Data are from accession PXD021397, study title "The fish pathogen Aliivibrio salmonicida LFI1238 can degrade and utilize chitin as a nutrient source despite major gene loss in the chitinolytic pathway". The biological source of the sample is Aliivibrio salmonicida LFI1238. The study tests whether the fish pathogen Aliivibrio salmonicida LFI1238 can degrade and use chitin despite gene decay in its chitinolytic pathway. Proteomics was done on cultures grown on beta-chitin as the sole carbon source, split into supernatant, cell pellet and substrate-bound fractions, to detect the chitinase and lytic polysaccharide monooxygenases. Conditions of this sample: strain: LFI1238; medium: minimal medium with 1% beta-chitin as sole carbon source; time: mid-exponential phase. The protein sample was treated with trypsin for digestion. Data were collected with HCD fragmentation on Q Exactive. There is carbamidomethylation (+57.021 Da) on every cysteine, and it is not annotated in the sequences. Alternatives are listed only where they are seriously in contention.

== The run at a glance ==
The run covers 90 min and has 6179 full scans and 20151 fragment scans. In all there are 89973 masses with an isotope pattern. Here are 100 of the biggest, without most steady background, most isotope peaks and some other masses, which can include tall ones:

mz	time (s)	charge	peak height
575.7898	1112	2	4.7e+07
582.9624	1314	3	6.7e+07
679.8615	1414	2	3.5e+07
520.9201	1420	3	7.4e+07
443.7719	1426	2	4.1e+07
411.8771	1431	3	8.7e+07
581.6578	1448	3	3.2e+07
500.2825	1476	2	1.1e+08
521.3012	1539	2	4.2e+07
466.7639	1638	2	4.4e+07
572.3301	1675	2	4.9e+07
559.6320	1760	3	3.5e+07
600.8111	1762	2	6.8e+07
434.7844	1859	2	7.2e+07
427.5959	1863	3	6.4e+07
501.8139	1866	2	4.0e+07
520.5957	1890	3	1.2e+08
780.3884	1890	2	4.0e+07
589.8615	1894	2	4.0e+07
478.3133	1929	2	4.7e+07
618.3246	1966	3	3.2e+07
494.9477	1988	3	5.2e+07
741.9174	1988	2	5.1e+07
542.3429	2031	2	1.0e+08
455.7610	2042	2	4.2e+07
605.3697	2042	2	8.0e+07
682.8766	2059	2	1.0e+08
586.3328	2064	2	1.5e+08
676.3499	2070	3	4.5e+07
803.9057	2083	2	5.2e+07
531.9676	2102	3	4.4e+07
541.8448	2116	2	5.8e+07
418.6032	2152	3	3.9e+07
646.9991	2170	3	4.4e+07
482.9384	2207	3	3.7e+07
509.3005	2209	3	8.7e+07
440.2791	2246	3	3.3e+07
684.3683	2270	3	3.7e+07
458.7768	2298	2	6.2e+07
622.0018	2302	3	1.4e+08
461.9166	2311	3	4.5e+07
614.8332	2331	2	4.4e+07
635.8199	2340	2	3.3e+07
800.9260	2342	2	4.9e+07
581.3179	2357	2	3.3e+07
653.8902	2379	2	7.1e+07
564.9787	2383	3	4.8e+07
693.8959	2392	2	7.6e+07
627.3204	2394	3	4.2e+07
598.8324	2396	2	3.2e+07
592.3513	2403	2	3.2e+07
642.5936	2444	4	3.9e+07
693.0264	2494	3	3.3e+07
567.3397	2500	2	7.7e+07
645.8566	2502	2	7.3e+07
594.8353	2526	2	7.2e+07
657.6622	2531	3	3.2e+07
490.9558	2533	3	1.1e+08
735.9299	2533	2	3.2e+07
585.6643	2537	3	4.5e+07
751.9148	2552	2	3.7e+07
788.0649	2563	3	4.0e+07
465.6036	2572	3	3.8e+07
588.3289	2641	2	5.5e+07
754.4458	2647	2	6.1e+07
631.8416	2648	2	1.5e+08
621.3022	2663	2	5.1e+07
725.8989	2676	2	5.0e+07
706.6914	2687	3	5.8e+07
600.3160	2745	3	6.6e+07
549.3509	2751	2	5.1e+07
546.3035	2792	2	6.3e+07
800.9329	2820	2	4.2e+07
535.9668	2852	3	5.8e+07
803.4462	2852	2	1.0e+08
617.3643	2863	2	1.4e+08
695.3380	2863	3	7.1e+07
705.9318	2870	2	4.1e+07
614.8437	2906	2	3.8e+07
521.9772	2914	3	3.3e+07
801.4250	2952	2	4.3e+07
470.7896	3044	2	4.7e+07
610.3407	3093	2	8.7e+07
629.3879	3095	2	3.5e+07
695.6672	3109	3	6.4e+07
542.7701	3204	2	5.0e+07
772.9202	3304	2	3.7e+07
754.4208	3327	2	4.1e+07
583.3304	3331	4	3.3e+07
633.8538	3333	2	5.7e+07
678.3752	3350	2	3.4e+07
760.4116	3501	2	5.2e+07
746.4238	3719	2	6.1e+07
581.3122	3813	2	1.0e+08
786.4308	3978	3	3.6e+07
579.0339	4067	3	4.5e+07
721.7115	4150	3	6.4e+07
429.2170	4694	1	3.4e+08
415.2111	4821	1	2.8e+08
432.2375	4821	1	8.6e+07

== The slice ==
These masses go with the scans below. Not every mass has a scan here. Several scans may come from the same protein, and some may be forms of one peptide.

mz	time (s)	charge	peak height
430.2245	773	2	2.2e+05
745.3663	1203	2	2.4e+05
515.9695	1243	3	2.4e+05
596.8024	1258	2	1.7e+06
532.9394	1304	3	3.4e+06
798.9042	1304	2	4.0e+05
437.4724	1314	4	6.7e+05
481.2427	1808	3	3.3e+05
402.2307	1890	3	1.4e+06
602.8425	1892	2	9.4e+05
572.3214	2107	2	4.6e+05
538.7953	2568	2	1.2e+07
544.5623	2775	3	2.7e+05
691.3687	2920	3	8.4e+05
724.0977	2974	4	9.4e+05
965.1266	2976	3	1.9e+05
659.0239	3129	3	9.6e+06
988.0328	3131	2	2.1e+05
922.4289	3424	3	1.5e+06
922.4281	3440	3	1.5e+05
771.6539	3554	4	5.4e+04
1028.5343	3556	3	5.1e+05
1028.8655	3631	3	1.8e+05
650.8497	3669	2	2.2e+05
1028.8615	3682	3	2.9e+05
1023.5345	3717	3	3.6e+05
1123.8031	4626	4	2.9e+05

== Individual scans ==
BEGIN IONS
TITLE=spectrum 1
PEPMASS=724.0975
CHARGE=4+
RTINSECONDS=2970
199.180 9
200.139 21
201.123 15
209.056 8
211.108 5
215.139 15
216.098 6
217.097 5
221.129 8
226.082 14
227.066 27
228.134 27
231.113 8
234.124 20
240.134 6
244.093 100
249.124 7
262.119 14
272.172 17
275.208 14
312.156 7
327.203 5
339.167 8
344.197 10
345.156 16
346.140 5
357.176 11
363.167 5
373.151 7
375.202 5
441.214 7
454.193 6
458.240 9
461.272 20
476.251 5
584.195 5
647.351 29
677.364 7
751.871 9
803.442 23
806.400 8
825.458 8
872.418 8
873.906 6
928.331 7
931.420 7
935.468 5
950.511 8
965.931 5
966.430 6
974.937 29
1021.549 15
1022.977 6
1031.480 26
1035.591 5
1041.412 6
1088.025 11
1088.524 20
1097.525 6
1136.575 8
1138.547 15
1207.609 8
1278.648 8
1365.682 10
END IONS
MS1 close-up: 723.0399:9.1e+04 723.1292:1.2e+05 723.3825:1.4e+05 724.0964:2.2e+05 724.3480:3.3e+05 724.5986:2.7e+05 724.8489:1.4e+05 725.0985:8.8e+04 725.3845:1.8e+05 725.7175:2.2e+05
What each peak is: y2 +KK 275.208, y4 +GE 461.272, y5 +W 647.351, y7 +GV 803.442, y8 +F 950.511, y9 +A 1021.549, y10 +D 1136.575, y11 +A 1207.609, y12 +A 1278.648, y13 +S 1365.682, y14²⁺ +H 751.871, y16²⁺ +ED 873.906, y17²⁺ +D 931.420, y18²⁺ +S 974.937, y19²⁺ +L 1031.480, y20²⁺ +L 1088.025, y21²⁺ +T 1138.547, b2 +DQ 244.093, b3 +L 357.176, y18-H2O²⁺ 965.931, y18-NH3²⁺ 966.430, b2-H2O 226.082, b2-NH3 227.066, b3-H2O 339.167, b4-NH3 454.193, a2 216.098, int(LN-CO) 200.139, int(LS) 201.123, int(TL) 215.139, int(FT-CO) 221.129, int(LN) 228.134, int(FT-H2O) 231.113, int(NF-CO) 234.124, int(FT) 249.124, int(NF) 262.119, int(NFT-H2O) 345.156, int(NFT) 363.167, int(WGE) 373.151, int(LNF) 375.202, int(LNFT) 476.251, y20²⁺ M+1 1088.524
Possible identities:
#1 DQLNFTLLSDEDHSAADAFGVWGEKK (near certain)

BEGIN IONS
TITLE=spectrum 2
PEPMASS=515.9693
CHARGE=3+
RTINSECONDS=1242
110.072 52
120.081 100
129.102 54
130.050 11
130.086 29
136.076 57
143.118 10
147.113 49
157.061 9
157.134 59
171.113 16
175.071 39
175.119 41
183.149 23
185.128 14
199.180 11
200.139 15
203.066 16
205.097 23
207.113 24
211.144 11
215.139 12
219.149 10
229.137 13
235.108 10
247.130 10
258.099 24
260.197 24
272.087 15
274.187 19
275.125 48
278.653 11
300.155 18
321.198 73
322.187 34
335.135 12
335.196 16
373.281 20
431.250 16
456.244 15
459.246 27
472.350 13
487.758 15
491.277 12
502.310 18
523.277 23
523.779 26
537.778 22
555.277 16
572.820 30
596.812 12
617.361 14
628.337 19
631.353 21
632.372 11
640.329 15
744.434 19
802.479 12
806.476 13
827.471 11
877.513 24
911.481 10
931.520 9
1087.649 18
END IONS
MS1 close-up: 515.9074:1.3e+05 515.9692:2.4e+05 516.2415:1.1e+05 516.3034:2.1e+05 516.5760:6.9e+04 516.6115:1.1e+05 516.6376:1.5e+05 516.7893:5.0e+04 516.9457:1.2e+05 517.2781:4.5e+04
What each peak is: y1 +K 147.113, y2 +I 260.197, y3 +I 373.281, y4 +V 472.350, y7 +GNY 806.476, y8 +A 877.513, y10 +PL 1087.649, b2 +AL 185.128, b3 +H 322.187, b4 +H 459.246, b5²⁺ +P 278.653, b6²⁺ +L 335.196, b9 +AGN 911.481, b9²⁺ 456.244, b10²⁺ +Y 537.778, y1-H2O 129.102, y1-NH3 130.086, a2 157.134, a4 431.250, int(GNY) 335.135, immonium H 110.072, immonium Y 136.076
Possible identities:
#1 ALHHPLAGNYVIIK (near certain)

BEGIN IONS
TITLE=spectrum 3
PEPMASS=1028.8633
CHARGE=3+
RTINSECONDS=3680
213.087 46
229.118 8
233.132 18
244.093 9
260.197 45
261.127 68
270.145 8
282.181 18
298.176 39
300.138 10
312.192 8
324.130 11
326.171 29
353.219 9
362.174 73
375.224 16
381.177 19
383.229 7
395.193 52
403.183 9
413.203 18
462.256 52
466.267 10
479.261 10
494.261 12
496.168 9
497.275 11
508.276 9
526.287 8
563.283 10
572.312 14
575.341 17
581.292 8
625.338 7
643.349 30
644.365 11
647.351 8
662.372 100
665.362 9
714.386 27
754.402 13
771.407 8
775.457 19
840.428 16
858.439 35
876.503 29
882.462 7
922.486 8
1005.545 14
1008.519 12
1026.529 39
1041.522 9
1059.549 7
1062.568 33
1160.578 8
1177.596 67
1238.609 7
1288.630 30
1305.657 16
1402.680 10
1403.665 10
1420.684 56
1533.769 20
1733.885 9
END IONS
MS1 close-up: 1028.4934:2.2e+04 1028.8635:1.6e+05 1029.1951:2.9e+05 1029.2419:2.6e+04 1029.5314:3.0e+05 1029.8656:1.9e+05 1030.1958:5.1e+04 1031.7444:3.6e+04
What each peak is: y2 +LK 260.197, y3 +D 375.224, y4 +S 462.256, y5 +L 575.341, y6 +S 662.372, y7 +I 775.457, y8 +T 876.503, y9 +E 1005.545, y10 +G 1062.568, y11 +N[Deamidated] 1177.596, y12 +Q 1305.657, y13 +D 1420.684, y14 +L 1533.769, y16 +SL 1733.885, b2 +M[Oxidation]I 261.127, b3 +T 362.174, b5 +PL 572.312, b6 +A 643.349, b7 +A 714.386, b8 +G 771.407, b9 +S 858.439, b11 +PA 1026.529, b13 +PD 1238.609, y6-H2O 644.365, y11-NH3 1160.578, y12-NH3 1288.630, y13-H2O 1402.680, y13-NH3 1403.665, b3-CH4SO 298.176, b6-H2O 625.338, b9-H2O 840.428, b11-H2O 1008.519, a2 233.132, int(PD) 213.087, int(DI) 229.118, int(DQ) 244.093, int(PLA) 282.181, int(ITP) 312.192, int(PDI) 326.171, int(PLAA) 353.219, int(PAPD) 381.177, int(TPLA) 383.229, int(SLSD) 403.183, int(PDIS) 413.203, int(PAPDI) 494.261, int(PLAAGS) 497.275, int(PDISL) 526.287, int(PAPDIS) 581.292
Possible identities:
#1 M[Oxidation]ITPLAAGSPAPDISLLDQN[Deamidated]GETISLSDLK (near certain)

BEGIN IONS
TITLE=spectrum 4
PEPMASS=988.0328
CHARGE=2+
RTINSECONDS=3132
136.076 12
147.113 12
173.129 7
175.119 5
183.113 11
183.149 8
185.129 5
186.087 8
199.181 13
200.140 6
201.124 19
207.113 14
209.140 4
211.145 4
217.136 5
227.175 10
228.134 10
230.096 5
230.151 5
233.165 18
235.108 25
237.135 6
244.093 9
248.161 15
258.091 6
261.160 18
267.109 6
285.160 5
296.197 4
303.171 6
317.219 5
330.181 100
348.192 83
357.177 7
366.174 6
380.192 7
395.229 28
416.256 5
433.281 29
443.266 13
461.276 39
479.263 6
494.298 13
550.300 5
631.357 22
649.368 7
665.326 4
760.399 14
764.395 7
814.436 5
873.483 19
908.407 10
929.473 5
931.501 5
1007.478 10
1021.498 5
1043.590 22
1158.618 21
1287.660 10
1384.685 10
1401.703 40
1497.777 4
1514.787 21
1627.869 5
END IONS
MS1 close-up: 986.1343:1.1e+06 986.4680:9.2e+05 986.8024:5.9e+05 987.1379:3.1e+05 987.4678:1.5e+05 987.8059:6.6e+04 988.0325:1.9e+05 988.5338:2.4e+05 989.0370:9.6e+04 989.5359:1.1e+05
What each peak is: y1 +K 147.113, y2 +T 248.161, y3 +F 395.229, y4 +V 494.298, y5 +H 631.357, y6 +E 760.399, y7 +I 873.483, y9 +GI 1043.590, y10 +D 1158.618, y11 +E 1287.660, y12 +N 1401.703, y13 +I 1514.787, y14 +L 1627.869, y14²⁺ 814.436, b2 +IS 201.124, b3 +F 348.192, b4 +L 461.276, y2-H2O 230.151, y12-NH3 1384.685, b2-H2O 183.113, b3-H2O 330.181, b4-H2O 443.266, a2 173.129, a4 433.281, int(LI-CO) 199.181, int(IN-CO) 200.140, int(SF-CO) 207.113, int(HV-CO) 209.140, int(LI) 227.175, int(IN) 228.134, int(FL-CO) 233.165, int(SF) 235.108, int(HV) 237.135, int(NE) 244.093, int(FL) 261.160, int(EH) 267.109, int(INE) 357.177, int(IEH) 380.192, int(IEHV) 479.263
Possible identities:
#1 ISFLINEDGIIEHVFTK (near certain)

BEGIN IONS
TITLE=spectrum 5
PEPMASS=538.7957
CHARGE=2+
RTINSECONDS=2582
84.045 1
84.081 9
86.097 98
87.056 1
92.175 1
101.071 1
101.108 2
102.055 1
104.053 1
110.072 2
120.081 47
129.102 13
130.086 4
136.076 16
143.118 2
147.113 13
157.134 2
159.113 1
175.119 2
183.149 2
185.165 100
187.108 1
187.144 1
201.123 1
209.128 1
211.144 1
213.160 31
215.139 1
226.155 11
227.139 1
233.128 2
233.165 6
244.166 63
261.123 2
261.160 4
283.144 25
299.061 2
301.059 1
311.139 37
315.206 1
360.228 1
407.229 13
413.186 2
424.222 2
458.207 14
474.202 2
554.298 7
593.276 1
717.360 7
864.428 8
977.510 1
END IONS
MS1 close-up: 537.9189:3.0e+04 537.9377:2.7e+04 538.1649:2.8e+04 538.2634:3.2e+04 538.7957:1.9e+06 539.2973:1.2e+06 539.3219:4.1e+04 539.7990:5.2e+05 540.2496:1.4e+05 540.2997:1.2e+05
What each peak is: y1 +K 147.113, y2 +P 244.166, y3 +Y 407.229, y4 +F 554.298, y5 +Y 717.360, y6 +F 864.428, y7 +L 977.510, b2 +VL 213.160, b3 +F 360.228, y1-H2O 129.102, y1-NH3 130.086, y2-H2O 226.155, y2-NH3 227.139, a2 185.165, int(YP-CO) 233.128, int(LF-CO) 233.165, int(YP) 261.123, int(LF) 261.160, int(FY-CO) 283.144, int(FY) 311.139, int(LFY) 424.222, int(FYF) 458.207, int(YFY) 474.202, immonium K-NH3 84.081, immonium L/I 86.097, immonium K 101.108, immonium F 120.081, immonium Y 136.076
Possible identities:
#1 VLFYFYPK (near certain)

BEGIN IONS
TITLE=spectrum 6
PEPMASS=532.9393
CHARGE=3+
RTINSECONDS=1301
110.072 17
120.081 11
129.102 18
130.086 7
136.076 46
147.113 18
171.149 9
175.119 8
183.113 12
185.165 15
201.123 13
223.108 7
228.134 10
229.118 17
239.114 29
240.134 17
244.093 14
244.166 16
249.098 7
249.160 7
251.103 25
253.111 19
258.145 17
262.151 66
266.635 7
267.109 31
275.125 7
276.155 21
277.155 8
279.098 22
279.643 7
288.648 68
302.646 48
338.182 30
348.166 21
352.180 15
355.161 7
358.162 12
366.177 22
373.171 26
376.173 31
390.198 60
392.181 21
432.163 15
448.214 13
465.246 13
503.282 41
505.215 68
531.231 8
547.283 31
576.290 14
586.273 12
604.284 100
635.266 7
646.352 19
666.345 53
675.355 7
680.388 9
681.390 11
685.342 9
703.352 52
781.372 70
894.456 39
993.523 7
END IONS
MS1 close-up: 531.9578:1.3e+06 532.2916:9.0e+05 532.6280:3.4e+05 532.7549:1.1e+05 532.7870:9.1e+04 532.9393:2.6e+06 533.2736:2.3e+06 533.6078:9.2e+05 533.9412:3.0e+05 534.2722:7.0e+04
What each peak is: y1 +K 147.113, y2 +E 276.155, y3 +N 390.198, y4 +L 503.282, y5 +Y 666.345, y6 +D 781.372, y7 +L 894.456, y8 +V 993.523, b2 +TH 239.114, b3 +H 376.173, b4 +E 505.215, b4²⁺ 253.111, b5 +V 604.284, b5²⁺ 302.646, b6 +V 703.352, b6²⁺ 352.180, y1-H2O 129.102, y1-NH3 130.086, y2-H2O 258.145, y3-NH3 373.171, b3-H2O 358.162, b5-H2O 586.273, b6-H2O 685.342, a5 576.290, a6 675.355, int(EV-CO) 201.123, int(LN) 228.134, int(EV) 229.118, int(NE) 244.093, int(HE-H2O) 249.098, int(YL-CO) 249.160, int(DY-CO) 251.103, int(HE) 267.109, int(HH) 275.125, int(YL) 277.155, int(DY) 279.098, int(HEV-H2O) 348.166, int(HEV) 366.177, int(LDY) 392.181, int(HEVV) 465.246, immonium H 110.072, immonium Y 136.076
Possible identities:
#1 THHEVVLDYLNEK (near certain)

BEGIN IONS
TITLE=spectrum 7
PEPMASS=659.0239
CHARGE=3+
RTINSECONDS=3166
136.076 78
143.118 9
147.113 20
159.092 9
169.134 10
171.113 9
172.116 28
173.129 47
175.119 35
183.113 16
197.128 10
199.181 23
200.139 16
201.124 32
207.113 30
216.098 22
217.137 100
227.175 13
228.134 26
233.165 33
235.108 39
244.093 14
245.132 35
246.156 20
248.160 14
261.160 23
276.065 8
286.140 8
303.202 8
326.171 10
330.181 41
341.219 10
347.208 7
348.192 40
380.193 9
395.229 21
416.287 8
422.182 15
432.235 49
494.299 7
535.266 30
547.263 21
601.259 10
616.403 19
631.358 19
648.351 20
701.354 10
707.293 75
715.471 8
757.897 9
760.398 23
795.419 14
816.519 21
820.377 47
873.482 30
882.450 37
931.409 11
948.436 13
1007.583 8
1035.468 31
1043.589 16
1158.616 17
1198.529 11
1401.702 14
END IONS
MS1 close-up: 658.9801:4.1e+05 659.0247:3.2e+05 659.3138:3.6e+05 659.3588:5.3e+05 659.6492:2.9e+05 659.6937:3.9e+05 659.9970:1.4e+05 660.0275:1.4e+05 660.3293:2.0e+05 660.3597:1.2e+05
Same neutral mass as scan 4, in a different charge state. Recurring here: that scan's y3, y4, y5, y6, y7, y9, y10 and y12.
What each peak is: y1 +K 147.113, y2 +T 248.160, y3 +F 395.229, y4 +V 494.299, y5 +H 631.358, y6 +E 760.398, y7 +I 873.482, y9 +GI 1043.589, y10 +D 1158.616, y12 +NE 1401.702, y12²⁺ 701.354, y13²⁺ +I 757.897, b2 +IS 201.124, b3 +F 348.192, b2-H2O 183.113, b3-H2O 330.181, a2 173.129, int(DGI) 286.140, int(LIN) 341.219, int(IEH) 380.193
Possible identities:
#1 ISFLINEDGIIEHVFTK (near certain)

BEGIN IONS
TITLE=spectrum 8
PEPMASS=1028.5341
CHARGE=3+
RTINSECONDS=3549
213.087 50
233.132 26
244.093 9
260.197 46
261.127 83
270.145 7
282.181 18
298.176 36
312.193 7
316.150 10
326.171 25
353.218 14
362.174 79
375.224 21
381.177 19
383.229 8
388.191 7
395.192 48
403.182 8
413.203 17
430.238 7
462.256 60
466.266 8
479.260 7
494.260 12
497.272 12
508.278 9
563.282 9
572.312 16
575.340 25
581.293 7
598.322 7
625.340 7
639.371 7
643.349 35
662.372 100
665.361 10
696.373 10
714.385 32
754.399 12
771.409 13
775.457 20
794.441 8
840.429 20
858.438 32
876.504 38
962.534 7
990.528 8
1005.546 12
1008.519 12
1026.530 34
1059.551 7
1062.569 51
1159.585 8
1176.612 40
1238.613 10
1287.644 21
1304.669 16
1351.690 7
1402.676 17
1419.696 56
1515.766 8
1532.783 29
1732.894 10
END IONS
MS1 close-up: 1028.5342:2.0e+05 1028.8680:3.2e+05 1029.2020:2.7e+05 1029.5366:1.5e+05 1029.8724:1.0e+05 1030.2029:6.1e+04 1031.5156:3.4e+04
Compared with scan 3, this peptide measures about 0.99 Da lighter. Shared peaks include scan 3's y3, y4, y5, y6, y7, y8, y9 and y10. Moved by the same mass: scan 3's y11 to 1176.612, y12 to 1304.669, y13 to 1419.696, y14 to 1532.783, y16 to 1732.894.
What each peak is: y2 +LK 260.197, y3 +D 375.224, y4 +S 462.256, y5 +L 575.340, y6 +S 662.372, y7 +I 775.457, y8 +T 876.504, y9 +E 1005.546, y10 +G 1062.569, y11 +N 1176.612, y12 +Q 1304.669, y13 +D 1419.696, y14 +L 1532.783, y16 +SL 1732.894, b2 +M[Oxidation]I 261.127, b3 +T 362.174, b5 +PL 572.312, b6 +A 643.349, b7 +A 714.385, b8 +G 771.409, b9 +S 858.438, b11 +PA 1026.530, b13 +PD 1238.613, b14 +I 1351.690, y8-NH3²⁺ 430.238, y11-NH3 1159.585, y12-NH3 1287.644, y13-NH3 1402.676, y14-NH3 1515.766, b3-CH4SO 298.176, b6-H2O 625.340, b7-H2O 696.373, b9-CH4SO 794.441, b9-H2O 840.429, b11-CH4SO 962.534, b11-H2O 1008.519, a2 233.132, int(PD) 213.087, int(DQ) 244.093, int(PLA) 282.181, int(ITP) 312.193, int(DIS) 316.150, int(PDI) 326.171, int(PLAA) 353.218, int(PAPD) 381.177, int(TPLA) 383.229, int(SLSD) 403.182, int(PDIS) 413.203, int(PAPDI) 494.260, int(PLAAGS) 497.272, int(PAPDIS) 581.293, int(PDISLL) 639.371
Possible identities:
#1 M[Oxidation]ITPLAAGSPAPDISLLDQNGETISLSDLK (near certain)

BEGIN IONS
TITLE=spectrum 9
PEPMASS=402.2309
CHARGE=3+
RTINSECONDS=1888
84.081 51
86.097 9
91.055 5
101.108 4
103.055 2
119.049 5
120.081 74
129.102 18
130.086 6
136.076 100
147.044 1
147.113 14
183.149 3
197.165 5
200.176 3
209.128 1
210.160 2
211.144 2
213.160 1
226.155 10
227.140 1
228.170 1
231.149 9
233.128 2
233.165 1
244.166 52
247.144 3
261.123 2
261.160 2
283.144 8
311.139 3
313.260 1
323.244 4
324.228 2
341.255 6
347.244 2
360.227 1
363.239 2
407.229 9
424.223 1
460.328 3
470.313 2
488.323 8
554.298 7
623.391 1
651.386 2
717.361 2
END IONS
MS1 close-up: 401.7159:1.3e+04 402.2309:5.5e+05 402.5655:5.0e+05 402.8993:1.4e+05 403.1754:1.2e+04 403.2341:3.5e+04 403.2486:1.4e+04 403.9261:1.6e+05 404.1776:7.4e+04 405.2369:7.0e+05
Against scan 5, this peptide measures about 128.09 Da heavier. Shared peaks include that scan's y1, y2, y3, y4 and y5. Moved by the same mass: scan 5's b2 to 341.255 (b3 here), b3 to 488.323 (b4 here).
What each peak is: y1 +K 147.113, y2 +P 244.166, y3 +Y 407.229, y4 +F 554.298, y5 +Y 717.361, b2 +KV 228.170, b3 +L 341.255, b4 +F 488.323, b5 +Y 651.386, y1-H2O 129.102, y1-NH3 130.086, y2-H2O 226.155, y2-NH3 227.140, b2-H2O 210.160, b2-NH3 211.144, b3-H2O 323.244, b3-NH3 324.228, b4-H2O 470.313, a1 101.108, a2 200.176, a3 313.260, a4 460.328, a5 623.391, int(VL) 213.160, int(YP-CO) 233.128, int(LF-CO) 233.165, int(YP) 261.123, int(LF) 261.160, int(FY-CO) 283.144, int(FY) 311.139, int(VLF) 360.227, int(LFY) 424.223, immonium K-NH3 84.081, immonium L/I 86.097, immonium F 120.081, immonium Y 136.076
Possible identities:
#1 KVLFYFYPK (near certain)

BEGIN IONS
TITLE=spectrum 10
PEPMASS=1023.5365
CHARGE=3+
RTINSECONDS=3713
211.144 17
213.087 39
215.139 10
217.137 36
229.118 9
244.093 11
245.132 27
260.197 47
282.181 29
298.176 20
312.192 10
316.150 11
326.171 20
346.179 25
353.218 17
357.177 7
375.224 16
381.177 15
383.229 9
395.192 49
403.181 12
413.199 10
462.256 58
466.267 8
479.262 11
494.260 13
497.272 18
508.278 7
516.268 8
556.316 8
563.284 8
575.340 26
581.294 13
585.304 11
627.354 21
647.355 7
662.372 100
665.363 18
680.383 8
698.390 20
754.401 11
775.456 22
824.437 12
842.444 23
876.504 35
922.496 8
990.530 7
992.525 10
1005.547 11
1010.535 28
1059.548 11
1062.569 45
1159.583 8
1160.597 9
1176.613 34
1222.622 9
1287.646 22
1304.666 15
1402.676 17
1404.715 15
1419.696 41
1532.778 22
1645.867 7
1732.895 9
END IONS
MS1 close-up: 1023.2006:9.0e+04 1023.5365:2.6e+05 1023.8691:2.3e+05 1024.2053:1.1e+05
What each peak is: y2 +LK 260.197, y3 +D 375.224, y4 +S 462.256, y5 +L 575.340, y6 +S 662.372, y7 +I 775.456, y8 +T 876.504, y9 +E 1005.547, y10 +G 1062.569, y11 +N 1176.613, y12 +Q 1304.666, y13 +D 1419.696, y14 +L 1532.778, y15 +L 1645.867, y16 +S 1732.895, b2 +MI 245.132, b3 +T 346.179, b5 +PL 556.316, b6 +A 627.354, b7 +A 698.390, b9 +GS 842.444, b11 +PA 1010.535, b13 +PD 1222.622, y11-NH3 1159.583, y12-NH3 1287.646, y13-NH3 1402.676, b7-H2O 680.383, b9-H2O 824.437, b11-H2O 992.525, b15-H2O 1404.715, a2 217.137, int(PL) 211.144, int(PD) 213.087, int(IT) 215.139, int(DI) 229.118, int(DQ) 244.093, int(PLA) 282.181, int(ITP) 312.192, int(DIS) 316.150, int(PDI) 326.171, int(PLAA) 353.218, int(LDQ) 357.177, int(PAPD) 381.177, int(TPLA) 383.229, int(SLSD) 403.181, int(PAPDI) 494.260, int(PLAAGS) 497.272, int(PAPDIS) 581.294
Possible identities:
#1 MITPLAAGSPAPDISLLDQNGETISLSDLK with an M+1 precursor (near certain)

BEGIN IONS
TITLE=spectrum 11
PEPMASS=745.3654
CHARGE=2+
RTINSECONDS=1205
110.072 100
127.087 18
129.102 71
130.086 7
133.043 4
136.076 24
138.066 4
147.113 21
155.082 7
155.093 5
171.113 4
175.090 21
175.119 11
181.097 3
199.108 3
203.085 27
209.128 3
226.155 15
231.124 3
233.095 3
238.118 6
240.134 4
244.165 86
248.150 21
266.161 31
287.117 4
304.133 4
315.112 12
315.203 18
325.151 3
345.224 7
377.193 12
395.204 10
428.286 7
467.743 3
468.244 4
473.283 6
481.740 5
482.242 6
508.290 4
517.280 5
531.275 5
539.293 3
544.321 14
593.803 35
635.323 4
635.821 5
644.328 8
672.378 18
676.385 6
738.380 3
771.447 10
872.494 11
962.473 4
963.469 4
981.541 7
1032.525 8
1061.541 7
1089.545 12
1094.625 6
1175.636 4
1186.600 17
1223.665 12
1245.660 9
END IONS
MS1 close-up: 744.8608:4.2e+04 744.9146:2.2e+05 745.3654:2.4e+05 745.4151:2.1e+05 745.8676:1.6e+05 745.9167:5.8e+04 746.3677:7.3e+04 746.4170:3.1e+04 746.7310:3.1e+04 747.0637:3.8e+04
What each peak is: y1 +R 175.119, y3 +GL 345.224, y4 +Q 473.283, y5 +A 544.321, y6 +Q 672.378, y7 +V 771.447, y8 +T 872.494, y9 +C 1032.525, y10 +G 1089.545, y11 +P 1186.600, y11²⁺ 593.803, y12²⁺ +T 644.328, b2 +AM 203.085, b3 +T 304.133, y12-H2O²⁺ 635.323, a2 175.090, int(PGC) 315.112, immonium C(cam) 133.043, y12-H2O²⁺ M+1 635.821
Possible identities:
#1 AMTPGCTVQAQGLR (near certain)
Probable co-eluting peptide: HKEIGAYYVLAPK, charge 2, m/z 744.91; its peaks: y1 147.113, y2 244.165, b2 266.161, y3 315.203, b3 395.204, y4 428.286, b4 508.290, b8 962.473, y9 981.541, b9 1061.541, y10 1094.625, y11 1223.665, b11 1245.660

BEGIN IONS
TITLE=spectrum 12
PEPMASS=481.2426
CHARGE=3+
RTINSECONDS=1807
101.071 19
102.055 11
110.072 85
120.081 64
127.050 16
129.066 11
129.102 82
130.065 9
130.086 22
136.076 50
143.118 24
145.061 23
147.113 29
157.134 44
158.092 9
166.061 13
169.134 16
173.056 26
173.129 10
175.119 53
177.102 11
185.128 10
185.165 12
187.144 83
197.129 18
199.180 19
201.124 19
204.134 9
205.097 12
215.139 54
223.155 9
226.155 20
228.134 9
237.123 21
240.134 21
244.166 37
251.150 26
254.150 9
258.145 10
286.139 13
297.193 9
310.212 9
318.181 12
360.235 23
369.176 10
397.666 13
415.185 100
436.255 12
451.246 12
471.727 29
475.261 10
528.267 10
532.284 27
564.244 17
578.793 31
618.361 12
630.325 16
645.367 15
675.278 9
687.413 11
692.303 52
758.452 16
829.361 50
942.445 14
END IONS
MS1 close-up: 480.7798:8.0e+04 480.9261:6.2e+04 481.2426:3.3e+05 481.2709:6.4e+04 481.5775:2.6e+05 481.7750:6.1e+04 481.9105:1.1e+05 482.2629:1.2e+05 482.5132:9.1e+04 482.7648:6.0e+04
What each peak is: y1 +R 175.119, y4 +EME 564.244, y5 +Q 692.303, y6 +H 829.361, y6²⁺ 415.185, y7 +I 942.445, y7²⁺ 471.727, y8²⁺ +L 528.267, y9²⁺ +T 578.793, b2 +DG 173.056, b3 +L 286.139, y1-NH3 158.092, y5-NH3 675.278, b4-H2O 369.176, a2 145.061, a3 258.145, immonium Q 101.071, immonium E 102.055, immonium H 110.072
Possible identities:
#1 DGLTLIHQEMER (near certain)

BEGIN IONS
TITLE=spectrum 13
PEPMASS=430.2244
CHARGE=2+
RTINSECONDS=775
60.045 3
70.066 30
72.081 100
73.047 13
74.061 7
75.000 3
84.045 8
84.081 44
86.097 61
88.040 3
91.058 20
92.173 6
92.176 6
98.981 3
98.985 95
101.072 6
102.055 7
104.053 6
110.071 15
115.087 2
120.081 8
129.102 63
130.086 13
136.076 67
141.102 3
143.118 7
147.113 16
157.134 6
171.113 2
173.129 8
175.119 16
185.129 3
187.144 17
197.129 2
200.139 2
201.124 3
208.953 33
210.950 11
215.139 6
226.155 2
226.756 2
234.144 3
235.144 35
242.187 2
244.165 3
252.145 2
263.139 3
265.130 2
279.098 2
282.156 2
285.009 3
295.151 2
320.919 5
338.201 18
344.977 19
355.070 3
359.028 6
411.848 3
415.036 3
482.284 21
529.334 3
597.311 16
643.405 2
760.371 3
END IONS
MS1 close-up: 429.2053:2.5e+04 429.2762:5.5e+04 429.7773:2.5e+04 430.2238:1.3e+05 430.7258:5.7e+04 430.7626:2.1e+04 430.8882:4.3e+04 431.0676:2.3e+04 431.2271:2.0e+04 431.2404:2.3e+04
What each peak is: y1 +R 175.119, y4 +GLH 482.284, y5 +D 597.311, y6 +Y 760.371, b2 +VY 263.139, y2-NH3 295.151, a2 235.144, immonium V 72.081, immonium L/I 86.097, immonium D 88.040, immonium H 110.071, immonium Y 136.076
Possible identities:
#1 VYDGLHR (very likely)

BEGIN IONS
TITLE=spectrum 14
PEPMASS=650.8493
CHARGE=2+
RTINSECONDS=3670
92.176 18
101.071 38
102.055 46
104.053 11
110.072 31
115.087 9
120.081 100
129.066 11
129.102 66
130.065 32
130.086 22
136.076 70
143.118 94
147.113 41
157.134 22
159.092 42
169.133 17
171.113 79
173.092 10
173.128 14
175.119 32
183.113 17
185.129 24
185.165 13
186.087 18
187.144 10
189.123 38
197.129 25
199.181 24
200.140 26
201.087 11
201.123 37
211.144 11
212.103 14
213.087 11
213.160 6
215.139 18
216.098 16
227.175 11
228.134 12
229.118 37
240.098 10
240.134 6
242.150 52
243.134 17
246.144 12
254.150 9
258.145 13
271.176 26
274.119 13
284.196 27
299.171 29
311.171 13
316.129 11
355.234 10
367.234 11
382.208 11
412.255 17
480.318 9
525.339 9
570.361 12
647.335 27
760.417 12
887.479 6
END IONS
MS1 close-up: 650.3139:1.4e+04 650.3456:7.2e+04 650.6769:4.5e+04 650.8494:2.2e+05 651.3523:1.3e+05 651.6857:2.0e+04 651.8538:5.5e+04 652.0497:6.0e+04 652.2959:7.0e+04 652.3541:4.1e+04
What each peak is: y2 +LG 189.123, y3 +G 246.144, b2 +GL 171.113, b3 +I 284.196, b4 +Q 412.255, b5 +L 525.339, y3-H2O 228.134, y4-H2O 299.171, a2 143.118, int(GAG) 186.087, int(AGL) 242.150, int(LIQ) 355.234, immonium Q 101.071, immonium E 102.055, immonium W 159.092
Possible identities:
#1 GLIQLSWEGAGLG (near certain)

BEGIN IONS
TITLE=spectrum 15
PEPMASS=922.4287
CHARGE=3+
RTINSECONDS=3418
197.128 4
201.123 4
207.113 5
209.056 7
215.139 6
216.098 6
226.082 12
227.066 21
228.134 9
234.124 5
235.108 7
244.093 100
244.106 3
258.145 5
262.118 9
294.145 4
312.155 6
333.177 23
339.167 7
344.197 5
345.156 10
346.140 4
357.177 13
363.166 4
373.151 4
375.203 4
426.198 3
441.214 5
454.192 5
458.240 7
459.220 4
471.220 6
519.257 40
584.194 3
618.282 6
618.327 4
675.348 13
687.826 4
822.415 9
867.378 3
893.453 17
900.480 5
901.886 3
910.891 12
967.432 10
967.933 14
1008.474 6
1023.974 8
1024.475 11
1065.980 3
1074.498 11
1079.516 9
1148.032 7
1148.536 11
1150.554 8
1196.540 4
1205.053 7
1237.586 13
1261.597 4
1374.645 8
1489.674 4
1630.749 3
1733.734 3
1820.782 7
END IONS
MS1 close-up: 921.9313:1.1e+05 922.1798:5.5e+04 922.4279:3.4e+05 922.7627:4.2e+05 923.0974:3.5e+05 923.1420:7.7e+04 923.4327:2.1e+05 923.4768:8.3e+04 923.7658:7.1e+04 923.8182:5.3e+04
Against scan 1, the neutral mass is about 128.10 Da lighter. The peaks in common include scan 1's b2 and b3. Moved by the same mass: scan 1's y4 to 333.177 (y3 here), y5 to 519.257 (y4 here), y7 to 675.348 (y6 here), y8 to 822.415 (y7 here), y9 to 893.453 (y8 here).
What each peak is: y3 +GEK 333.177, y4 +W 519.257, y5 +V 618.327, y6 +G 675.348, y7 +F 822.415, y8 +A 893.453, y9 +D 1008.474, y10 +A 1079.516, y11 +A 1150.554, y12 +S 1237.586, y13 +H 1374.645, y13²⁺ 687.826, y14 +D 1489.674, y16 +DE 1733.734, y16²⁺ 867.378, y17 +S 1820.782, y17²⁺ 910.891, y18²⁺ +L 967.432, y19²⁺ +L 1023.974, y21²⁺ +FT 1148.032, y22²⁺ +N 1205.053, y23²⁺ +L 1261.597, b2 +DQ 244.093, b3 +L 357.177, b4 +N 471.220, y2-H2O 258.145, y17-H2O²⁺ 901.886, y22-NH3²⁺ 1196.540, b2-H2O 226.082, b2-NH3 227.066, b3-H2O 339.167, b4-NH3 454.192, a2 216.098, int(TL-H2O) 197.128, int(LS) 201.123, int(TL) 215.139, int(LN) 228.134, int(NF-CO) 234.124, int(WG) 244.106, int(NF) 262.118, int(NFT-H2O) 345.156, int(NFT) 363.166, int(WGE) 373.151, int(LNF) 375.203, y18²⁺ M+1 967.933, y19²⁺ M+1 1024.475, y21²⁺ M+1 1148.536
Possible identities:
#1 DQLNFTLLSDEDHSAADAFGVWGEK (near certain)

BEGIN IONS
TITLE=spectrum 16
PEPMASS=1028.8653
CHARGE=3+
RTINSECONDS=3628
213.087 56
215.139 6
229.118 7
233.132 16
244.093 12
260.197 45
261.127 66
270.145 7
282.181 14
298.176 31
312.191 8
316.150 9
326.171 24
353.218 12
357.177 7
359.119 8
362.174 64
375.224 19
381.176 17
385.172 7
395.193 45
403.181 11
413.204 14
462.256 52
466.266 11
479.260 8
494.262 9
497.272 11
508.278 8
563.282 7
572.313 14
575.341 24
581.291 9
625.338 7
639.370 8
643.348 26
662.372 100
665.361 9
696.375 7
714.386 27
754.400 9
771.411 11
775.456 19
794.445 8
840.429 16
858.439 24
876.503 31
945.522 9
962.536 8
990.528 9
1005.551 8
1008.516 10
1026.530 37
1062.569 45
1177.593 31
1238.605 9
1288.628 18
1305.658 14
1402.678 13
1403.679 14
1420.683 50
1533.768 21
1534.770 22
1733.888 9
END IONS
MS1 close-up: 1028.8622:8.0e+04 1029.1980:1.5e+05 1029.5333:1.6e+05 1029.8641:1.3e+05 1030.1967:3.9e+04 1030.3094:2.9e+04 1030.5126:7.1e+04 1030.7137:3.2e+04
The same precursor as scan 3. Shared peaks include that scan's y8, y9, y10, y11, y12, y13, y14 and y16.
What each peak is: y2 +LK 260.197, y3 +D 375.224, y4 +S 462.256, y5 +L 575.341, y6 +S 662.372, y7 +I 775.456, y8 +T 876.503, y9 +E 1005.551, y10 +G 1062.569, y11 +N[Deamidated] 1177.593, y12 +Q 1305.658, y13 +D 1420.683, y14 +L 1533.768, y16 +SL 1733.888, b2 +M[Oxidation]I 261.127, b3 +T 362.174, b5 +PL 572.313, b6 +A 643.348, b7 +A 714.386, b8 +G 771.411, b9 +S 858.439, b11 +PA 1026.530, b13 +PD 1238.605, y12-NH3 1288.628, y13-H2O 1402.678, b3-CH4SO 298.176, b6-H2O 625.338, b7-H2O 696.375, b9-CH4SO 794.445, b9-H2O 840.429, b11-CH4SO 962.536, b11-H2O 1008.516, a2 233.132, int(PD) 213.087, int(IT) 215.139, int(DI) 229.118, int(DQ) 244.093, int(PLA) 282.181, int(ITP) 312.191, int(DIS) 316.150, int(PDI) 326.171, int(PLAA) 353.218, int(LDQ) 357.177, int(DQN[Deamidated]) 359.119, int(PAPD) 381.176, int(SLSD) 403.181, int(PDIS) 413.204, int(PAPDI) 494.262, int(PLAAGS) 497.272, int(PAPDIS) 581.291, int(PDISLL) 639.370, y13-H2O M+1 1403.679, y14 M+1 1534.770
Possible identities:
#1 M[Oxidation]ITPLAAGSPAPDISLLDQN[Deamidated]GETISLSDLK (near certain)

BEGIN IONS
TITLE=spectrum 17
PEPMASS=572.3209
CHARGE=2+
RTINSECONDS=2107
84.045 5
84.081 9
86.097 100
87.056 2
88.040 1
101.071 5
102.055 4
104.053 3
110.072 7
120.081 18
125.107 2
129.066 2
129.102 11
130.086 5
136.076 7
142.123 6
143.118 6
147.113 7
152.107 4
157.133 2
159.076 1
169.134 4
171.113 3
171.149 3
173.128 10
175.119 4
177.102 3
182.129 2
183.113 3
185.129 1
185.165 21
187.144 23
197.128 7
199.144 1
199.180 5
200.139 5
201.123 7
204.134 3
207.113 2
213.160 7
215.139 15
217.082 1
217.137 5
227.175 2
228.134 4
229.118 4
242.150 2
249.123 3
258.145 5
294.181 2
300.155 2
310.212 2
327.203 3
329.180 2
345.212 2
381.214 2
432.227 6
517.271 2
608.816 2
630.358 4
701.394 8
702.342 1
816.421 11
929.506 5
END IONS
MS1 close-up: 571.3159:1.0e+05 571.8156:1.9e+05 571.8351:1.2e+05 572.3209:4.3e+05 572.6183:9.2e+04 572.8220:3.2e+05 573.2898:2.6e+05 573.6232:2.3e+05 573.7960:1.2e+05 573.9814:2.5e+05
What each peak is: y4 517.271, y5 +L 630.358, y6 +A 701.394, y7 +D 816.421, y8 +I 929.506, b2 +LT 215.139, y2-H2O 228.134, y2-NH3 229.118, b2-H2O 197.128, b3-H2O 310.212, a2 187.144, int(AL-CO) 157.133, int(AL) 185.129, int(IDA) 300.155, immonium Q-NH3 84.045, immonium L/I 86.097, immonium D 88.040, immonium Q 101.071
Possible identities:
#1 LTIDALRDQV (near certain)

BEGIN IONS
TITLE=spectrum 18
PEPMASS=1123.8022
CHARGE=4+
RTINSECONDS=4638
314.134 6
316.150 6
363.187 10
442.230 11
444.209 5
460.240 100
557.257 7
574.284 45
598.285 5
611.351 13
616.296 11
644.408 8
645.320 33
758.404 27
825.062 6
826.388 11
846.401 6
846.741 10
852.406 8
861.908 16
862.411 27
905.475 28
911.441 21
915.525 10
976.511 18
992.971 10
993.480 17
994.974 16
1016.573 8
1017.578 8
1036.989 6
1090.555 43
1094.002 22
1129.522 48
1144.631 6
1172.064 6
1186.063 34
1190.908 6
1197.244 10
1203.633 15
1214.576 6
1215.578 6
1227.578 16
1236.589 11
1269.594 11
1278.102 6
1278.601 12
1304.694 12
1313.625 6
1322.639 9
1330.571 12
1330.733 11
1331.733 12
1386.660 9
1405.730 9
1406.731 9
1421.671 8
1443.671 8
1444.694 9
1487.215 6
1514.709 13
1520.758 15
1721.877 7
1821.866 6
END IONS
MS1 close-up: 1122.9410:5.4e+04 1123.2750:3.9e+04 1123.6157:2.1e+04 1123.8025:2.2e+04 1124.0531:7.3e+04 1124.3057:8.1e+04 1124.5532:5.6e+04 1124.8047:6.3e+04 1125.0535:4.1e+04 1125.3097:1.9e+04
What each peak is: no assignments
Possible identities: unknown

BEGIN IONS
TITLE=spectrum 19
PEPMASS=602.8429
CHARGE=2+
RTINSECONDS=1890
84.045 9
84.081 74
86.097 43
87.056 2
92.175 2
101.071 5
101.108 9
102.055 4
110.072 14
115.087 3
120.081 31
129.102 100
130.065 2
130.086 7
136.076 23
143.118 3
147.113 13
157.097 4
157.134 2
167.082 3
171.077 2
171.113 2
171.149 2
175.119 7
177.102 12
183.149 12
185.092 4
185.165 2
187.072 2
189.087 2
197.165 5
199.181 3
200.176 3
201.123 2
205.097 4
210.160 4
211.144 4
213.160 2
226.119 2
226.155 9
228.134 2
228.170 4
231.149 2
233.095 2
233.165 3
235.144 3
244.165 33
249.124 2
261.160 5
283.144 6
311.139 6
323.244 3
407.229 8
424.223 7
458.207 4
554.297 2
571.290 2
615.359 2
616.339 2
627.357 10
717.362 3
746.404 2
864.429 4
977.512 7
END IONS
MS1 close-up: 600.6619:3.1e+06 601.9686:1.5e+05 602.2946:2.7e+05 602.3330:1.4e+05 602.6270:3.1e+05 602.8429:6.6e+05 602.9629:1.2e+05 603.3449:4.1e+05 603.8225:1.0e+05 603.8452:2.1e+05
Same neutral mass as scan 9, at another charge and at about the same time. The peaks in common include scan 9's b2, y1, y2, y3, y4 and y5.
What each peak is: y1 +K 147.113, y2 +P 244.165, y3 +Y 407.229, y4 +F 554.297, y5 +Y 717.362, y6 +F 864.429, y7 +L 977.512, b2 +KV 228.170, y1-H2O 129.102, y1-NH3 130.086, y2-H2O 226.155, b2-H2O 210.160, b2-NH3 211.144, b3-H2O 323.244, a1 101.108, a2 200.176, int(LFY) 424.223, int(FYF) 458.207, int(LFYF) 571.290, immonium K-NH3 84.081, immonium L/I 86.097, immonium F 120.081, immonium Y 136.076
Possible identities:
#1 KVLFYFYPK (near certain)

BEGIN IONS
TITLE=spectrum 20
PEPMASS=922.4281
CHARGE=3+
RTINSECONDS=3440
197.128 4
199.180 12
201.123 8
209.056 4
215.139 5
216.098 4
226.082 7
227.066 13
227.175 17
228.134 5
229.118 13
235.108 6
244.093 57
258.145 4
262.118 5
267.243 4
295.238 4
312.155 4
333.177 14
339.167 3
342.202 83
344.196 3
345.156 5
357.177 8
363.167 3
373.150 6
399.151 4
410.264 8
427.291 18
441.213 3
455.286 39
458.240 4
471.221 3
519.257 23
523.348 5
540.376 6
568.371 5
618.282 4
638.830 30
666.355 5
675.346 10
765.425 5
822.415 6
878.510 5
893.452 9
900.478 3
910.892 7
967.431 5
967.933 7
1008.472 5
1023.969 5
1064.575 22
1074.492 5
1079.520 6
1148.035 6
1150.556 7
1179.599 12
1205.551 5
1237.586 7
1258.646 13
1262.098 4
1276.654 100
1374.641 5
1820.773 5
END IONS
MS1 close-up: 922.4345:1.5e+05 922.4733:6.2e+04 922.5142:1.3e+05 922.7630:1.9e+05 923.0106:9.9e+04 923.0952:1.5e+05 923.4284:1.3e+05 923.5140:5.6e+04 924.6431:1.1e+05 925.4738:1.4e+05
The same precursor as scan 15 and at about the same time. The peaks in common include scan 15's y11, y12, y13, y17, y17²⁺, y18²⁺, y19²⁺ and y21²⁺.
What each peak is: y3 +GEK 333.177, y4 +W 519.257, y6 +GV 675.346, y7 +F 822.415, y8 +A 893.452, y9 +D 1008.472, y10 +A 1079.520, y11 +A 1150.556, y12 +S 1237.586, y13 +H 1374.641, y17 1820.773, y17²⁺ 910.892, y18²⁺ +L 967.431, y19²⁺ +L 1023.969, y21²⁺ +FT 1148.035, b2 +DQ 244.093, b3 +L 357.177, b4 +N 471.221, b5 +F 618.282, y2-H2O 258.145, b2-H2O 226.082, b2-NH3 227.066, b3-H2O 339.167, a2 216.098, int(NFT-H2O) 345.156, int(NFT) 363.167, int(WGE) 373.150, y18²⁺ M+1 967.933
Possible identities:
#1 DQLNFTLLSDEDHSAADAFGVWGEK (near certain)

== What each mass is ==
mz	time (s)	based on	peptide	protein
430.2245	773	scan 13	VYDGLHR	bcp
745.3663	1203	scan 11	AMTPGCTVQAQGLR	bcp
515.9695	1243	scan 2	ALHHPLAGNYVIIK	Exported peptidase (B6EHW1)
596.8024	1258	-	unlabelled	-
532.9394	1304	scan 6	THHEVVLDYLNEK	bcp
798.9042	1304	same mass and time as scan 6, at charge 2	THHEVVLDYLNEK	bcp
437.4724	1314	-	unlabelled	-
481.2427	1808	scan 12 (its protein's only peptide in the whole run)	DGLTLIHQEMER	DNA-damage-inducible protein I (DinI) (B6EKQ8) (rests on one peptide)
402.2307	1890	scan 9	KVLFYFYPK	bcp
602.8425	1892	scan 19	KVLFYFYPK	bcp
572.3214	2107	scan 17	LTIDALRDQV	Exported peptidase (B6EHW1)
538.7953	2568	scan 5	VLFYFYPK	bcp
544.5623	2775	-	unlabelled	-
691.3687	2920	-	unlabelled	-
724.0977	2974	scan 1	DQLNFTLLSDEDHSAADAFGVWGEKK	bcp
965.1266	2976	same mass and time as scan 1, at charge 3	DQLNFTLLSDEDHSAADAFGVWGEKK	bcp
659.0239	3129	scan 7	ISFLINEDGIIEHVFTK	bcp
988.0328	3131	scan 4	ISFLINEDGIIEHVFTK	bcp
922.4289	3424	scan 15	DQLNFTLLSDEDHSAADAFGVWGEK	bcp
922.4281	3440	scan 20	DQLNFTLLSDEDHSAADAFGVWGEK	bcp
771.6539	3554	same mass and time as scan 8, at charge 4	M[Oxidation]ITPLAAGSPAPDISLLDQNGETISLSDLK	bcp
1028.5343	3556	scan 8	M[Oxidation]ITPLAAGSPAPDISLLDQNGETISLSDLK	bcp
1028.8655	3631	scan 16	M[Oxidation]ITPLAAGSPAPDISLLDQN[Deamidated]GETISLSDLK	bcp
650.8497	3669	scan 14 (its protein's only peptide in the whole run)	GLIQLSWEGAGLG	Membrane protein (B6EHM1) (rests on one peptide)
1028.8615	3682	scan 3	M[Oxidation]ITPLAAGSPAPDISLLDQN[Deamidated]GETISLSDLK	bcp
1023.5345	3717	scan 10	MITPLAAGSPAPDISLLDQNGETISLSDLK with an M+1 precursor	bcp
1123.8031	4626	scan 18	unlabelled	-

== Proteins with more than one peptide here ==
- Scans 1, 3, 4, 5, 6, 7, 8, 9, 10, 11, 13, 15, 16, 19 and 20: 9 peptides of thioredoxin-dependent peroxiredoxin (bcp, B6EJT4). These scans cover residues 1-30, 33-55, 86-111, 116-139 and 144-156 of its 156 residues.
- Scans 2 and 17: 2 peptides of Exported peptidase (VSAL_I0853, B6EHW1). These scans cover residues 343-356 and 437-446 of its 446 residues.